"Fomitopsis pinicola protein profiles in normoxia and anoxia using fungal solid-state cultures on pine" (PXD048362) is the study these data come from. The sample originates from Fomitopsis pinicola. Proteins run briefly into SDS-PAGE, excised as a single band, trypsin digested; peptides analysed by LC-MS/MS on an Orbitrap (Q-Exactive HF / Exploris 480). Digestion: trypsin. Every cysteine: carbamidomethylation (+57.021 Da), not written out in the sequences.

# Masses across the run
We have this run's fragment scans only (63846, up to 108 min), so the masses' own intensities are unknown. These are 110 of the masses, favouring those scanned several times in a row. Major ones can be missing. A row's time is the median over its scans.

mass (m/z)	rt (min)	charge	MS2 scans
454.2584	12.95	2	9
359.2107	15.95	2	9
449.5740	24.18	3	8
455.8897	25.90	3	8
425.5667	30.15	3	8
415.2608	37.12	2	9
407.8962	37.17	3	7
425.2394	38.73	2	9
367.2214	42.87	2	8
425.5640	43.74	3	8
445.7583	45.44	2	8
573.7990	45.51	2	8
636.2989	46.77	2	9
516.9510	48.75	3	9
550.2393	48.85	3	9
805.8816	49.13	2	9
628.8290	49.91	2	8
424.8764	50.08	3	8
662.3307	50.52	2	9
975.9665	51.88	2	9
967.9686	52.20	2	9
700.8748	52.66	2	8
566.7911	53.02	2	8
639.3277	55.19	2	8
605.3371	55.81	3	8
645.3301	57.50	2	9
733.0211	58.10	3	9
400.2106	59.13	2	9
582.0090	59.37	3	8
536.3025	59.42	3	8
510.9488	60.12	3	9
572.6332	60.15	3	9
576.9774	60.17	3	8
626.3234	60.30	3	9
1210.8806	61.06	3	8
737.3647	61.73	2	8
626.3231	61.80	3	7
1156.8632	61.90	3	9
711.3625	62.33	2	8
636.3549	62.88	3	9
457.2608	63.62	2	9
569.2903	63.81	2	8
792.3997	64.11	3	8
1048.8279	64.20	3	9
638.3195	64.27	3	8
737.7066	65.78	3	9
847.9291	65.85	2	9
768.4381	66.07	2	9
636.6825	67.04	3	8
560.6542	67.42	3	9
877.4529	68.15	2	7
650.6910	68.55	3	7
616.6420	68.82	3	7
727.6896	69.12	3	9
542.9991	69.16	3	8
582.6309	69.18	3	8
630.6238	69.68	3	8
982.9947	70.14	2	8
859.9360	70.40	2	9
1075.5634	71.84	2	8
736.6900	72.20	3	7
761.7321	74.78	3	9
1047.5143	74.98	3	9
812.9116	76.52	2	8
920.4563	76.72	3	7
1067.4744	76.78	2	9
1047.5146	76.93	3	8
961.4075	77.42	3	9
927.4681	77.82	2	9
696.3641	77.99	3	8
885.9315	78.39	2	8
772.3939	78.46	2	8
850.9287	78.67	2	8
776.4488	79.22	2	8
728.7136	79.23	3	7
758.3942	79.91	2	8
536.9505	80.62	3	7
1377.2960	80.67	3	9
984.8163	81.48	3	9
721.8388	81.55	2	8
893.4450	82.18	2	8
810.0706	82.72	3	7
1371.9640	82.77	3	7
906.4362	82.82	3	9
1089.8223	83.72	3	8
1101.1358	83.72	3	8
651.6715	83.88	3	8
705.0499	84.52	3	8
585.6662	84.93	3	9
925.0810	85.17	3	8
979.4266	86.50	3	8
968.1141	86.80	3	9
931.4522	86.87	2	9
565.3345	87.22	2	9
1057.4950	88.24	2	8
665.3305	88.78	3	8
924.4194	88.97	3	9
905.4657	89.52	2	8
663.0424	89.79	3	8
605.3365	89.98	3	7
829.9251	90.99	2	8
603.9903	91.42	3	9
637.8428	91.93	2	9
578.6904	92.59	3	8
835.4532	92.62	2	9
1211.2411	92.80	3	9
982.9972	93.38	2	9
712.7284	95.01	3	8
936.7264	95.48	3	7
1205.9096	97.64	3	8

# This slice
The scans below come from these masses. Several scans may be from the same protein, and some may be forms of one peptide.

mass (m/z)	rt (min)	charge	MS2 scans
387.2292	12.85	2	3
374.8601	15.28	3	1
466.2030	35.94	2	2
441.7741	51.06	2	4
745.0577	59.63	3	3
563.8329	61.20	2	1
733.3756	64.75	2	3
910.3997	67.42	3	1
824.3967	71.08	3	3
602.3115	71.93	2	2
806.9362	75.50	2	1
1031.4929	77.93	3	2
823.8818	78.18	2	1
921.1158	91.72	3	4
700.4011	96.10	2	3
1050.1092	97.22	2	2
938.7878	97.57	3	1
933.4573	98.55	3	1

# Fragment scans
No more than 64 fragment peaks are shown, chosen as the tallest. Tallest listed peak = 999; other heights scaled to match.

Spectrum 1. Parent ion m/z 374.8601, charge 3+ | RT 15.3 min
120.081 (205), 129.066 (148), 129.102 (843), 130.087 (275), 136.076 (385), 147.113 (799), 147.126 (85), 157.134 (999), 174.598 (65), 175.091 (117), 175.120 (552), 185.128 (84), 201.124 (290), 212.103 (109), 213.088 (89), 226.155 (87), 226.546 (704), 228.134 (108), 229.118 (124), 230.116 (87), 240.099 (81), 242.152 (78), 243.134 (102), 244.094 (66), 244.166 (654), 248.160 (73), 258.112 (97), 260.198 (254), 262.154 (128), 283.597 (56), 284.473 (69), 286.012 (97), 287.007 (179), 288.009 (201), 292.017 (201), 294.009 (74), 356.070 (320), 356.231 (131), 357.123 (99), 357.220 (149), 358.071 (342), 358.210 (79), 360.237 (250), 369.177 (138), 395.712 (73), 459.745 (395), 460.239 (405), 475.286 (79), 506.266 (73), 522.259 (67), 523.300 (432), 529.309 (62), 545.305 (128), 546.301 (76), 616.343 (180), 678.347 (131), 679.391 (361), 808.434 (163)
Assignments: none made
Match: unidentified

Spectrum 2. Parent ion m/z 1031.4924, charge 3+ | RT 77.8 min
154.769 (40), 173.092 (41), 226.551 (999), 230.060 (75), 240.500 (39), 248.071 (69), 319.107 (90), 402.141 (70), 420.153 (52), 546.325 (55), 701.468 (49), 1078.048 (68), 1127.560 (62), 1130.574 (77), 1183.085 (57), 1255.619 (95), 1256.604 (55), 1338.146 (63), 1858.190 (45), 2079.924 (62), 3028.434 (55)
Assignments:
y6: 546.325
y11: 1130.574
y22 2+: 1127.560
y25 2+: 1255.619
b2: 248.071
b3: 319.107
b4: 420.153
y23-NH3 2+: 1183.085
b2-H2O: 230.060
b4-H2O: 402.141
Match: CSATYGAQTFEAAGSLSFLPDRTDGGSVVK
Match confidence: 0.60
Protein: Uncharacterized protein (FOMPIDRAFT_100795, S8DSN1, Fomitopsis schrenkii), if the peptide is right

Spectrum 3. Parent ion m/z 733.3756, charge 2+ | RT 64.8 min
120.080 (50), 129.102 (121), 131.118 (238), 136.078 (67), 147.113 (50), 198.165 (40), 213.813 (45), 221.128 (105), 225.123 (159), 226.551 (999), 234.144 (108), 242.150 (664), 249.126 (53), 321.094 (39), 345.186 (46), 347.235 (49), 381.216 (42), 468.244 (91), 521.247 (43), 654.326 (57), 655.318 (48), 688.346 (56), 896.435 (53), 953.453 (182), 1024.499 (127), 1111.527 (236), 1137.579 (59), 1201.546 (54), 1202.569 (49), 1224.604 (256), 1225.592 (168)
Assignments:
y1: 147.113
y2: 234.144
y3: 381.216
y4: 468.244
y5: 654.326
y8: 896.435
y9: 953.453
y10: 1024.499
y11: 1111.527
y12: 1224.604
b2: 242.150
y1-H2O: 129.102
b2-NH3: 225.123
Imm-F: 120.080
Match: LQLSAGGGQWSFSK
Match confidence: 0.99
Protein: Fumarylacetoacetase-like C-terminal domain-containing protein (FOMPIDRAFT_1024504, S8E5Y2, Fomitopsis schrenkii)

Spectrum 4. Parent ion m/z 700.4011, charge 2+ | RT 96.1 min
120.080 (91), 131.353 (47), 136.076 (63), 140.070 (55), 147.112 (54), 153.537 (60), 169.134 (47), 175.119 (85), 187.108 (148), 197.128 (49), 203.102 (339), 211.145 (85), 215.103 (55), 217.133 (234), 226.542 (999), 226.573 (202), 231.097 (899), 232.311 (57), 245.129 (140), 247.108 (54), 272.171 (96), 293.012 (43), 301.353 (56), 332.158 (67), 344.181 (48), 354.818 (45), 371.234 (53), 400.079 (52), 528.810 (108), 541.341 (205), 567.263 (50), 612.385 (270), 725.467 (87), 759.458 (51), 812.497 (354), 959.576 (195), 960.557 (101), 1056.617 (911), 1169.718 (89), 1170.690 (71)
Assignments:
y1: 175.119
y2: 272.171
y3: 371.234
y5: 541.341
y6: 612.385
y7: 725.467
y8: 812.497
y9: 959.576
y10: 1056.617
y10 2+: 528.810
y11: 1169.718
b2: 231.097
b3: 344.181
a2: 203.102
int(VP-CO): 169.134
int(VP): 197.128
int(LP): 211.145
int(PF-CO): 217.133
int(PF): 245.129
int(PFS): 332.158
Imm-F: 120.080
Match: TELPFSLAGLVPR
Match confidence: 0.99
Protein: Uncharacterized protein (FOMPIDRAFT_100795, S8DSN1, Fomitopsis schrenkii)

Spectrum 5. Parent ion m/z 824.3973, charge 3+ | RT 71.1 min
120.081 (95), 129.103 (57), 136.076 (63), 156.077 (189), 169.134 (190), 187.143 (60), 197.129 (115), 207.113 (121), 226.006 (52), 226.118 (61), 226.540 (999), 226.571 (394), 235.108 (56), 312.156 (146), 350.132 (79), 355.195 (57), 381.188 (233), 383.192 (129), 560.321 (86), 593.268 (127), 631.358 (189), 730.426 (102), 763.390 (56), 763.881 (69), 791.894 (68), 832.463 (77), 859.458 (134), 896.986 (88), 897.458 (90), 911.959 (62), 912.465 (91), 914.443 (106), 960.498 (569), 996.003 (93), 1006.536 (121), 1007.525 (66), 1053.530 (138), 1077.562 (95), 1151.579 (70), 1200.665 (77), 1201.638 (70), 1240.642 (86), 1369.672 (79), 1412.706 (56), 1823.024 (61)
Assignments:
y1: 156.077
y3: 381.188
y5: 593.268
y8: 914.443
y14 2+: 763.390
y15 2+: 791.894
b2: 235.108
b3: 350.132
y19-NH3 2+: 996.003
a2: 207.113
Imm-F: 120.081
Match: SFDNTNPLGPCIVAAHAIPDPQH
Match confidence: 0.90
Protein: Fumarylacetoacetase-like C-terminal domain-containing protein (FOMPIDRAFT_1024504, S8E5Y2, Fomitopsis schrenkii)

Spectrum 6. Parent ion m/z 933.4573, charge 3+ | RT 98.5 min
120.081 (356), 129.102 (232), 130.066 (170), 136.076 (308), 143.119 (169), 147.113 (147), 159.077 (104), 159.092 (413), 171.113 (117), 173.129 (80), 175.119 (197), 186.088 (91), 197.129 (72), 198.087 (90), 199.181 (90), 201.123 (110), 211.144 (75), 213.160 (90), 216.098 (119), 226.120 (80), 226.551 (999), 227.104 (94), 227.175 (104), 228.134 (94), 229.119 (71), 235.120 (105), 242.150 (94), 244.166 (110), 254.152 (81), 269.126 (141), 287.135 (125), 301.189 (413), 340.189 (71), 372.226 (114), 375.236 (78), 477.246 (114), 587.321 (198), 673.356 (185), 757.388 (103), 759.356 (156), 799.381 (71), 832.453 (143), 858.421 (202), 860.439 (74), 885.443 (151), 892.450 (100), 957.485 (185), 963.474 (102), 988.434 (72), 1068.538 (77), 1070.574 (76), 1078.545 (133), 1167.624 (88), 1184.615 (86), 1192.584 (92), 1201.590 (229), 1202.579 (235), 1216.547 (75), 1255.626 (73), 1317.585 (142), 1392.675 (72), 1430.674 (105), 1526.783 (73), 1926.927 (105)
Assignments:
y1: 147.113
y3: 301.189
y4: 372.226
y7: 759.356
y8: 858.421
y9: 957.485
y10: 1070.574
y11: 1184.615
y15: 1526.783
y1-H2O: 129.102
y22-H2O 2+: 1078.545
int(APG): 226.120
int(GGI): 228.134
Imm-Y: 136.076
Match: GGDYMTTYVGGGIGTLANLVVEEEAPGK
Match confidence: 0.90
Protein: Fumarylacetoacetase-like C-terminal domain-containing protein (FOMPIDRAFT_1024504, S8E5Y2, Fomitopsis schrenkii)

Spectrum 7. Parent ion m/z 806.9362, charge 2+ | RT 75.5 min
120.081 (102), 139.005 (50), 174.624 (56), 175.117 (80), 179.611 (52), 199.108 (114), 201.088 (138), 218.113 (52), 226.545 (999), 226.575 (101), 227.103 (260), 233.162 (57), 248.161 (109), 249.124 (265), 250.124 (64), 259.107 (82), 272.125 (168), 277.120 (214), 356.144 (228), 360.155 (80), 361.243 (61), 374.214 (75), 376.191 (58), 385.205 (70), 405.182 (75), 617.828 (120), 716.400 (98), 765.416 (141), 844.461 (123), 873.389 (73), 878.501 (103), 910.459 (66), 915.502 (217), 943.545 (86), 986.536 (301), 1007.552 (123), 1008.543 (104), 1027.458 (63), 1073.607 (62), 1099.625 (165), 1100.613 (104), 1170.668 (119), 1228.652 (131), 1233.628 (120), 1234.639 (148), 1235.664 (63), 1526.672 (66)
Assignments:
y1: 175.117
y4: 374.214
y7: 716.400
y8: 844.461
y9: 915.502
y10: 986.536
y11: 1099.625
y12: 1228.652
b2: 201.088
b3: 272.125
b4: 385.205
Match: AEALELAAQTLQGAAR
Match confidence: 0.99
Protein: Pyrroline-5-carboxylate reductase (FOMPIDRAFT_1155032, S8ETQ1, Fomitopsis schrenkii)
Further peaks fit a co-eluting peptide: EFTPEEISAM(ox)VLTK, charge 2, m/z 805.90; its peaks: y2 248.161, b2 277.120, y3 361.243, y7 765.416, y8 878.501, y11 1233.628

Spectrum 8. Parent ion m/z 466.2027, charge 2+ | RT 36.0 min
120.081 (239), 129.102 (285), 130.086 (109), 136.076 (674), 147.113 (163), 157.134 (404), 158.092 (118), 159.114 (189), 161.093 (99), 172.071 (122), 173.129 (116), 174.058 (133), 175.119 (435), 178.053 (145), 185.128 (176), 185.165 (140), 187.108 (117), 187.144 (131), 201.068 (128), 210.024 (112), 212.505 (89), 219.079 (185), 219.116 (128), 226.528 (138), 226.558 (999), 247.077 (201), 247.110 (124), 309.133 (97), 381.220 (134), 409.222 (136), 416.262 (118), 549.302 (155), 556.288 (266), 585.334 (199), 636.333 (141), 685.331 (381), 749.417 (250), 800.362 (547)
Assignments:
y1: 175.119
y3: 409.222
y4: 556.288
y5: 685.331
y6: 800.362
b2: 247.077
y1-NH3: 158.092
a2: 219.079
Imm-F: 120.081
Imm-Y: 136.076
Match: MDEFAYR
Match confidence: 0.99
Protein: Uncharacterized protein (FOMPIDRAFT_100795, S8DSN1, Fomitopsis schrenkii)

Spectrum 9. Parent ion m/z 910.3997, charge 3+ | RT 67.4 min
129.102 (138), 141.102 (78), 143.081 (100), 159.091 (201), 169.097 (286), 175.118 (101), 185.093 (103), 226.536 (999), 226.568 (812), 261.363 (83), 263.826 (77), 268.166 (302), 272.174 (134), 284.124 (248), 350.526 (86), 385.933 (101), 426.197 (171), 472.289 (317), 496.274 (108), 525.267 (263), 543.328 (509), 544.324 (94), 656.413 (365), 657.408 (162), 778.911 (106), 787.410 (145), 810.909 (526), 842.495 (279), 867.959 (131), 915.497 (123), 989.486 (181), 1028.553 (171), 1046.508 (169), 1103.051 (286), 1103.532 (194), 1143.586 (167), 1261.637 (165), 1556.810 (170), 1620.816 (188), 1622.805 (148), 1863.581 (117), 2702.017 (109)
Assignments: none made
Match: not identified

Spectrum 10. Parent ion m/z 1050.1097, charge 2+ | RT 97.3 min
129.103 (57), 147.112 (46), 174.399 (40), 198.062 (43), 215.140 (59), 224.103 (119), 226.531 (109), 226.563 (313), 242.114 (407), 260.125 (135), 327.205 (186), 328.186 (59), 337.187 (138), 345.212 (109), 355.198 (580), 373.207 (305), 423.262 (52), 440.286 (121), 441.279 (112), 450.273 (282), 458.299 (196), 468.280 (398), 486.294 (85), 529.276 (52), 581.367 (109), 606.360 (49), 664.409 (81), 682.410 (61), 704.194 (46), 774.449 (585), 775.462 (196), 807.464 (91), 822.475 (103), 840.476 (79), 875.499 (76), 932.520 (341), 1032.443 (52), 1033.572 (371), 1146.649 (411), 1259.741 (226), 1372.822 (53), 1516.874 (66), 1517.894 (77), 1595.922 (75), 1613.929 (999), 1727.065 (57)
Assignments:
y1: 147.112
y4: 450.273
y6: 606.360
y8: 774.449
y9: 875.499
y10: 932.520
y11: 1033.572
y12: 1146.649
y13: 1259.741
y14: 1372.822
y16: 1516.874
y17: 1613.929
y17 2+: 807.464
b3: 260.125
b4: 373.207
b5: 486.294
b9: 840.476
y1-H2O: 129.103
y17-H2O: 1595.922
b3-H2O: 242.114
b4-H2O: 355.198
b5-H2O: 468.280
b9-H2O: 822.475
a4: 345.212
a5: 458.299
int(TL): 215.140
int(PAGVGF): 529.276
int(PGSLIL): 581.367
Match: GTTLLPGSLILTGTPAGVGFVK
Match confidence: 0.99
Protein: Fumarylacetoacetase-like C-terminal domain-containing protein (FOMPIDRAFT_1024504, S8E5Y2, Fomitopsis schrenkii)

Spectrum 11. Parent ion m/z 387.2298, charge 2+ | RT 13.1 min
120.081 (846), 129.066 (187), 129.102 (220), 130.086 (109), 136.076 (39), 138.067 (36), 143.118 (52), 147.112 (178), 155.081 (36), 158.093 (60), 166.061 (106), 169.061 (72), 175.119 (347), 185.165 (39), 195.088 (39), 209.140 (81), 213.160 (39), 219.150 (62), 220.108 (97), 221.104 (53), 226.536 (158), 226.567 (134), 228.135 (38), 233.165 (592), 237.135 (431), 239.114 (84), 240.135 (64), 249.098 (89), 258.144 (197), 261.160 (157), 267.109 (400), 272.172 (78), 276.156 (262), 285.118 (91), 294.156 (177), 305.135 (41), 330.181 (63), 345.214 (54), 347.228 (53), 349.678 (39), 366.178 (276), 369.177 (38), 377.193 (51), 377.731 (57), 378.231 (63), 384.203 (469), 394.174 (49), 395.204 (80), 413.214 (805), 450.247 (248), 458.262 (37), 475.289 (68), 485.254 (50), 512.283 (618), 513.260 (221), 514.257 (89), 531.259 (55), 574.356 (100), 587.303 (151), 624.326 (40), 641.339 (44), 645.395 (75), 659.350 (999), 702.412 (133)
Assignments:
y1: 147.112
y3: 347.228
y4: 475.289
y5: 574.356
y6: 645.395
y7: 702.412
b2: 129.066
b6: 514.257
y1-H2O: 129.102
y1-NH3: 130.086
y4-NH3: 458.262
Match: AGAVQSIK
Match confidence: 0.90
Protein: Vacuolar protein 8 (DAEQUDRAFT_728898, A0A165P1U0, Daedalea quercina)

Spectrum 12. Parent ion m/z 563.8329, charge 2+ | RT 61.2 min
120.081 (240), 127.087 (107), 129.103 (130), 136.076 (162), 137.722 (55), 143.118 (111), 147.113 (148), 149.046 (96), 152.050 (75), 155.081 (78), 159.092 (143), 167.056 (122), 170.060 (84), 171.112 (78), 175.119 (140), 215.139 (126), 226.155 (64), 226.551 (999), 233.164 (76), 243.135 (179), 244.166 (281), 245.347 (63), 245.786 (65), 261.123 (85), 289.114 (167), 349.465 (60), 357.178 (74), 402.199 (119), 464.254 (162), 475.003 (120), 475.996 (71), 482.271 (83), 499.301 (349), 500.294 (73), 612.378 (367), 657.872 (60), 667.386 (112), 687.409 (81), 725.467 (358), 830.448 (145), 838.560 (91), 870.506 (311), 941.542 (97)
Assignments:
y1: 175.119
y4: 499.301
y5: 612.378
y6: 725.467
y7: 838.560
b3: 289.114
b4: 402.199
y4-NH3: 482.271
a3: 261.123
Match: SSNLLIPNIR
Match confidence: 0.99
Protein: Vacuolar protein 8 (DAEQUDRAFT_728898, A0A165P1U0, Daedalea quercina)

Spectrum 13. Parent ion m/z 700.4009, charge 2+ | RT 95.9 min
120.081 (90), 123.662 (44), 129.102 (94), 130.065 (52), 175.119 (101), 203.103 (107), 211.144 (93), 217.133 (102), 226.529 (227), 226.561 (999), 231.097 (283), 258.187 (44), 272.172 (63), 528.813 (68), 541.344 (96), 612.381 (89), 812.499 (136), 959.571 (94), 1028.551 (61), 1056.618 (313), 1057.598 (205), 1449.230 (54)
Same precursor as scan 4 and at about the same time. The peaks in common include that scan's y1, y2, y5, y6, y8, y9, y10 and y10 2+.
Assignments:
y1: 175.119
y2: 272.172
y5: 541.344
y6: 612.381
y8: 812.499
y9: 959.571
y10: 1056.618
y10 2+: 528.813
b2: 231.097
a2: 203.103
int(LP): 211.144
Imm-F: 120.081
Match: TELPFSLAGLVPR
Match confidence: 0.99
Protein: Uncharacterized protein (FOMPIDRAFT_100795, S8DSN1, Fomitopsis schrenkii)

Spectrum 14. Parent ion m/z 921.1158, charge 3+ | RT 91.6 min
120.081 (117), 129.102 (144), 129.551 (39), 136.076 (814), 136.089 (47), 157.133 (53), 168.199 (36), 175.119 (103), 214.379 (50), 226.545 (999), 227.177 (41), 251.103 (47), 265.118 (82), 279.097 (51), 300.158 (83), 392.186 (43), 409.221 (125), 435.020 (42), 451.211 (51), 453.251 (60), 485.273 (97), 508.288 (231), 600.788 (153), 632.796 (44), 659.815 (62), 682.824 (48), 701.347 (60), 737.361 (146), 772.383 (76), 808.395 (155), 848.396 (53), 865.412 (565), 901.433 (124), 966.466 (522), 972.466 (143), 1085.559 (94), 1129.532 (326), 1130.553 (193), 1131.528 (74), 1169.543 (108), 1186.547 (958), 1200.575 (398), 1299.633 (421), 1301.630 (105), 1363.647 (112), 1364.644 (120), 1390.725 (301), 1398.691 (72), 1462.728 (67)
Assignments:
y1: 175.119
y3: 409.221
y4: 508.288
y6: 737.361
y7: 808.395
y8: 865.412
y9: 966.466
y10: 1129.532
y11: 1186.547
y12: 1299.633
y13: 1398.691
b3 2+: 136.089
b5: 485.273
b7: 701.347
b8: 772.383
b9: 901.433
b9 2+: 451.211
b10: 972.466
b11: 1085.559
b12: 1200.575
b12 2+: 600.788
b13: 1363.647
b14: 1462.728
y3-NH3: 392.186
y8-NH3: 848.396
y11-NH3: 1169.543
y24-NH3 2+: 1301.630
int(DY-CO): 251.103
int(YT): 265.118
int(DY): 279.097
int(ALD): 300.158
Imm-F: 120.081
Imm-Y: 136.076
b13 13C: 1364.644
Match: AAKDVSEAEALDYVLGYTGANDVSFR
Match confidence: 0.99
Protein: Fumarylacetoacetase-like C-terminal domain-containing protein (FOMPIDRAFT_1024504, S8E5Y2, Fomitopsis schrenkii)

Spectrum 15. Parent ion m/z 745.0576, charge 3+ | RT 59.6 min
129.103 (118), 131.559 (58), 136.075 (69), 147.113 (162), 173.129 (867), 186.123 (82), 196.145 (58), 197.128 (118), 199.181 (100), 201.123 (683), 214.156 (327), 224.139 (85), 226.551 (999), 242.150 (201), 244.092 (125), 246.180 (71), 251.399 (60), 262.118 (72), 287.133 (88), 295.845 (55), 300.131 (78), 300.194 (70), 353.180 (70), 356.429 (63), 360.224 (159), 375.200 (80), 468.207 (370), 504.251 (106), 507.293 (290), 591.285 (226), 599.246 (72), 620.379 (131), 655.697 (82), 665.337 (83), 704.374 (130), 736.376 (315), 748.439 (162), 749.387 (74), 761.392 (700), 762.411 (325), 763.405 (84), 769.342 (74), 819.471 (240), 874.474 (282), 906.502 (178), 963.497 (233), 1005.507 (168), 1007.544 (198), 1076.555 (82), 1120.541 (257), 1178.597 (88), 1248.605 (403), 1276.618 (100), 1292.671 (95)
Assignments:
y1: 147.113
y2: 246.180
y3: 360.224
y4: 507.293
y5: 620.379
y6: 748.439
y7: 819.471
y8: 906.502
y9: 1007.544
y11: 1178.597
y12: 1292.671
b2: 201.123
b3: 300.194
y1-H2O: 129.103
a2: 173.129
int(GQT): 287.133
int(NGQ): 300.131
int(IFN): 375.200
Match: TVVNGQTLQNGNTSAQIFNVK
Match confidence: 0.99
Protein: Fumarylacetoacetase-like C-terminal domain-containing protein (FOMPIDRAFT_1024504, S8E5Y2, Fomitopsis schrenkii)
Further peaks fit a co-eluting peptide: QIQDMLGLSSQNR, charge 2, m/z 745.37; its peaks: b2 242.150, y4 504.251, y5 591.285, y7 761.392, y8 874.474, y9 1005.507, y10 1120.541, y11 1248.605

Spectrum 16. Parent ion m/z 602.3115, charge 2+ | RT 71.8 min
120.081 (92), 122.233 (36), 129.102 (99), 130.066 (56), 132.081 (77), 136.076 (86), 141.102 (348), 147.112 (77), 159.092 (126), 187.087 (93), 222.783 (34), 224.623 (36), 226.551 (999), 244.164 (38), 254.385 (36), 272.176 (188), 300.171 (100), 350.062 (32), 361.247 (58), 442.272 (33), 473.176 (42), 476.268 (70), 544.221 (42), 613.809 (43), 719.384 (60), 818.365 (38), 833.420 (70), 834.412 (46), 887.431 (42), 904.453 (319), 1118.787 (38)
Assignments:
y1: 147.112
y3: 361.247
y4: 476.268
y6: 719.384
y7: 833.420
y8: 904.453
b2: 300.171
y1-H2O: 129.102
y8-NH3: 887.431
a2: 272.176
int(NGWD): 473.176
Imm-W: 159.092
Match: LWANGWDLTK
Match confidence: 0.99
Protein: Uncharacterized protein (FOMPIDRAFT_100795, S8DSN1, Fomitopsis schrenkii)

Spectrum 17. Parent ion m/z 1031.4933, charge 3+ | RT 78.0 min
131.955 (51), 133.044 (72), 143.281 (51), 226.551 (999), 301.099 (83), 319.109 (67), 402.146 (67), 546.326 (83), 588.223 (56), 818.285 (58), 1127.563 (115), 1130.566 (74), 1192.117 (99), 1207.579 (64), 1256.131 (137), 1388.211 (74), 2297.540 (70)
Assignments:
y6: 546.326
y11: 1130.566
y22 2+: 1127.563
b3: 319.109
b3-H2O: 301.099
b4-H2O: 402.146
b23-H2O 2+: 1207.579
a1: 133.044
Match: CSATYGAQTFEAAGSLSFLPDRTDGGSVVK
Match confidence: 0.60
Protein: Uncharacterized protein (FOMPIDRAFT_100795, S8DSN1, Fomitopsis schrenkii), if the peptide is right

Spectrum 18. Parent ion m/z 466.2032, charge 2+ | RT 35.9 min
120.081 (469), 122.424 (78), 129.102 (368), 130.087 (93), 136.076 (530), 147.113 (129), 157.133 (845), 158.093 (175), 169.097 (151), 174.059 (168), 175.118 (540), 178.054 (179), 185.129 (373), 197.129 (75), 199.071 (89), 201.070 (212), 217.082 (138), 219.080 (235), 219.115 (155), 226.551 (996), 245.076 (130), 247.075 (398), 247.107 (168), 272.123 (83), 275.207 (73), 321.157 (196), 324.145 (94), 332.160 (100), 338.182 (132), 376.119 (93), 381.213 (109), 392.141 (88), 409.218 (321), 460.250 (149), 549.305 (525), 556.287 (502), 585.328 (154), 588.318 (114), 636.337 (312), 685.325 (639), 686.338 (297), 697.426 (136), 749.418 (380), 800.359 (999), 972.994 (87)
Same precursor as scan 8 and at about the same time. The peaks in common include scan 8's b2, y1, y3, y4, y5 and y6.
Assignments:
y1: 175.118
y2: 338.182
y3: 409.218
y4: 556.287
y5: 685.325
y6: 800.359
b2: 247.075
b3: 376.119
y1-NH3: 158.093
y2-NH3: 321.157
a2: 219.080
int(DE-CO): 217.082
int(DE): 245.076
Imm-F: 120.081
Imm-Y: 136.076
Match: MDEFAYR
Match confidence: 0.99
Protein: Uncharacterized protein (FOMPIDRAFT_100795, S8DSN1, Fomitopsis schrenkii)

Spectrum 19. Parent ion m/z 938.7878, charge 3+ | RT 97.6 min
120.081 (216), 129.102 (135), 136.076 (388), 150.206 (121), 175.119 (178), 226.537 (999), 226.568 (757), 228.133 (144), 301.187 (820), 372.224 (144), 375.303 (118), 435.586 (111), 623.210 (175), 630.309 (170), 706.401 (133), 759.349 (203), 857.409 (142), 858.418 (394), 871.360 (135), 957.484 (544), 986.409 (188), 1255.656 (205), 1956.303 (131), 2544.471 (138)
Relative to scan 6, this peptide measures about 15.99 Da heavier. Shared peaks include that scan's y3, y4, y7, y8 and y9.
Assignments:
y3: 301.187
y4: 372.224
y6: 630.309
y7: 759.349
y8: 858.418
y9: 957.484
y12: 1255.656
y1-H2O: 129.102
b6-H2O: 623.210
int(NL): 228.133
Imm-Y: 136.076
Match: GGDYM(ox)TTYVGGGIGTLANLVVEEEAPGK
Match confidence: 0.90
Protein: Fumarylacetoacetase-like C-terminal domain-containing protein (FOMPIDRAFT_1024504, S8E5Y2, Fomitopsis schrenkii)

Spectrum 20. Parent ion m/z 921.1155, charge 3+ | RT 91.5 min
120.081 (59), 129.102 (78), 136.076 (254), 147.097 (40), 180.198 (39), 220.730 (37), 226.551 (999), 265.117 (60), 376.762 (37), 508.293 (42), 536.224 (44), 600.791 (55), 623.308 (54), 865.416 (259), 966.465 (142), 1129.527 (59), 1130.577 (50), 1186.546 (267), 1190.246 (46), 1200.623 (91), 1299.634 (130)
Same precursor as scan 14 and at about the same time. Recurring here: scan 14's b12 2+, y4, y8, y9, y10, y11 and y12.
Assignments:
y4: 508.293
y8: 865.416
y9: 966.465
y10: 1129.527
y11: 1186.546
y12: 1299.634
b12 2+: 600.791
int(YT): 265.117
Imm-F: 120.081
Imm-Y: 136.076
Match: AAKDVSEAEALDYVLGYTGANDVSFR
Match confidence: 0.90
Protein: Fumarylacetoacetase-like C-terminal domain-containing protein (FOMPIDRAFT_1024504, S8E5Y2, Fomitopsis schrenkii)

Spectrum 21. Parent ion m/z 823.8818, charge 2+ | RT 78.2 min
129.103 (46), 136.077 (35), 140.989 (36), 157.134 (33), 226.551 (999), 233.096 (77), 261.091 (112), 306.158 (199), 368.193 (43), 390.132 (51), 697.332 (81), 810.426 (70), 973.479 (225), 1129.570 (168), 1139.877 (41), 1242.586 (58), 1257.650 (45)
Assignments:
y2: 306.158
y5: 697.332
y6: 810.426
y7: 973.479
y9: 1129.570
b2: 261.091
b3: 390.132
a2: 233.096
Imm-Y: 136.077
Match: MEEQGVYLIYDMR
Match confidence: 0.99
Protein: Uncharacterized protein (FOMPIDRAFT_100795, S8DSN1, Fomitopsis schrenkii)

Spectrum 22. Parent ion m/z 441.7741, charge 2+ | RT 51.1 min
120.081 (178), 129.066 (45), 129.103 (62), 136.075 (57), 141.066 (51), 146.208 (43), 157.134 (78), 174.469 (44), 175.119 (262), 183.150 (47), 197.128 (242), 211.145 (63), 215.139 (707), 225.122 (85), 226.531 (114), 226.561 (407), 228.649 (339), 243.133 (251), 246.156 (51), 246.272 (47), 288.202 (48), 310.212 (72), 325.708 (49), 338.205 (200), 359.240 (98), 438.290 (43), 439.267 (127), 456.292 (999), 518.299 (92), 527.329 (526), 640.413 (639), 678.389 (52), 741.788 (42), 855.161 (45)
Assignments:
y1: 175.119
y2: 246.156
y3: 359.240
y4: 456.292
y4 2+: 228.649
y5: 527.329
y6: 640.413
b2: 243.133
y4-NH3: 439.267
b2-H2O: 225.122
b3-H2O: 338.205
a2: 215.139
int(PL-CO): 183.150
int(PL): 211.145
Match: ELLAPLAR
Match confidence: 0.99
Protein: Fumarylacetoacetase-like C-terminal domain-containing protein (FOMPIDRAFT_1024504, S8E5Y2, Fomitopsis schrenkii)

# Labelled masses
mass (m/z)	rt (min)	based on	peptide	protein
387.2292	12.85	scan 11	AGAVQSIK	Vacuolar protein 8 (A0A165P1U0)
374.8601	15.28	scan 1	unlabelled	-
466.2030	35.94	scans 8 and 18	MDEFAYR	Uncharacterized protein (S8DSN1)
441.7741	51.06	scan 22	ELLAPLAR	Fumarylacetoacetase-like C-terminal domain-containing protein (S8E5Y2)
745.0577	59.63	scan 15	TVVNGQTLQNGNTSAQIFNVK	Fumarylacetoacetase-like C-terminal domain-containing protein (S8E5Y2)
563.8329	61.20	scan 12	SSNLLIPNIR	Vacuolar protein 8 (A0A165P1U0)
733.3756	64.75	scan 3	LQLSAGGGQWSFSK	Fumarylacetoacetase-like C-terminal domain-containing protein (S8E5Y2)
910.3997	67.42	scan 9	unlabelled	-
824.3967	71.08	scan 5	SFDNTNPLGPCIVAAHAIPDPQH	Fumarylacetoacetase-like C-terminal domain-containing protein (S8E5Y2)
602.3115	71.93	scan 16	LWANGWDLTK	Uncharacterized protein (S8DSN1)
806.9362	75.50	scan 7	AEALELAAQTLQGAAR	Pyrroline-5-carboxylate reductase (S8ETQ1)
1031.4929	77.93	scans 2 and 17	CSATYGAQTFEAAGSLSFLPDRTDGGSVVK (uncertain)	Uncharacterized protein (S8DSN1), if the peptide is right
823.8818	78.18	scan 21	MEEQGVYLIYDMR	Uncharacterized protein (S8DSN1)
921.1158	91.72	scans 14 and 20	AAKDVSEAEALDYVLGYTGANDVSFR	Fumarylacetoacetase-like C-terminal domain-containing protein (S8E5Y2)
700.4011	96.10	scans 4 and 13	TELPFSLAGLVPR	Uncharacterized protein (S8DSN1)
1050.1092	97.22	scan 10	GTTLLPGSLILTGTPAGVGFVK	Fumarylacetoacetase-like C-terminal domain-containing protein (S8E5Y2)
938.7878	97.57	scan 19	GGDYM(ox)TTYVGGGIGTLANLVVEEEAPGK	Fumarylacetoacetase-like C-terminal domain-containing protein (S8E5Y2)
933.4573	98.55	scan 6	GGDYMTTYVGGGIGTLANLVVEEEAPGK	Fumarylacetoacetase-like C-terminal domain-containing protein (S8E5Y2)

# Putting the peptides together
- Scans 3, 5, 6, 10, 14, 15, 19, 20 and 22: 7 peptides of Fumarylacetoacetase-like C-terminal domain-containing protein (FOMPIDRAFT_1024504, S8E5Y2, Fomitopsis schrenkii). These scans cover residues 69-76, 149-174, 176-212, 217-237, 246-267 and 275-302 of its 305 residues.
- Scans 4, 8, 13, 16, 18 and 21: 4 peptides of Uncharacterized protein (FOMPIDRAFT_100795, S8DSN1, Fomitopsis schrenkii). These scans cover residues 123-135, 245-257 and 379-395 of its 544 residues. Scans 2 and 17 may belong here too.
- Scans 11 and 12: 2 peptides of Vacuolar protein 8 (DAEQUDRAFT_728898, A0A165P1U0, Daedalea quercina). These scans cover residues 379-386 and 514-523 of its 622 residues.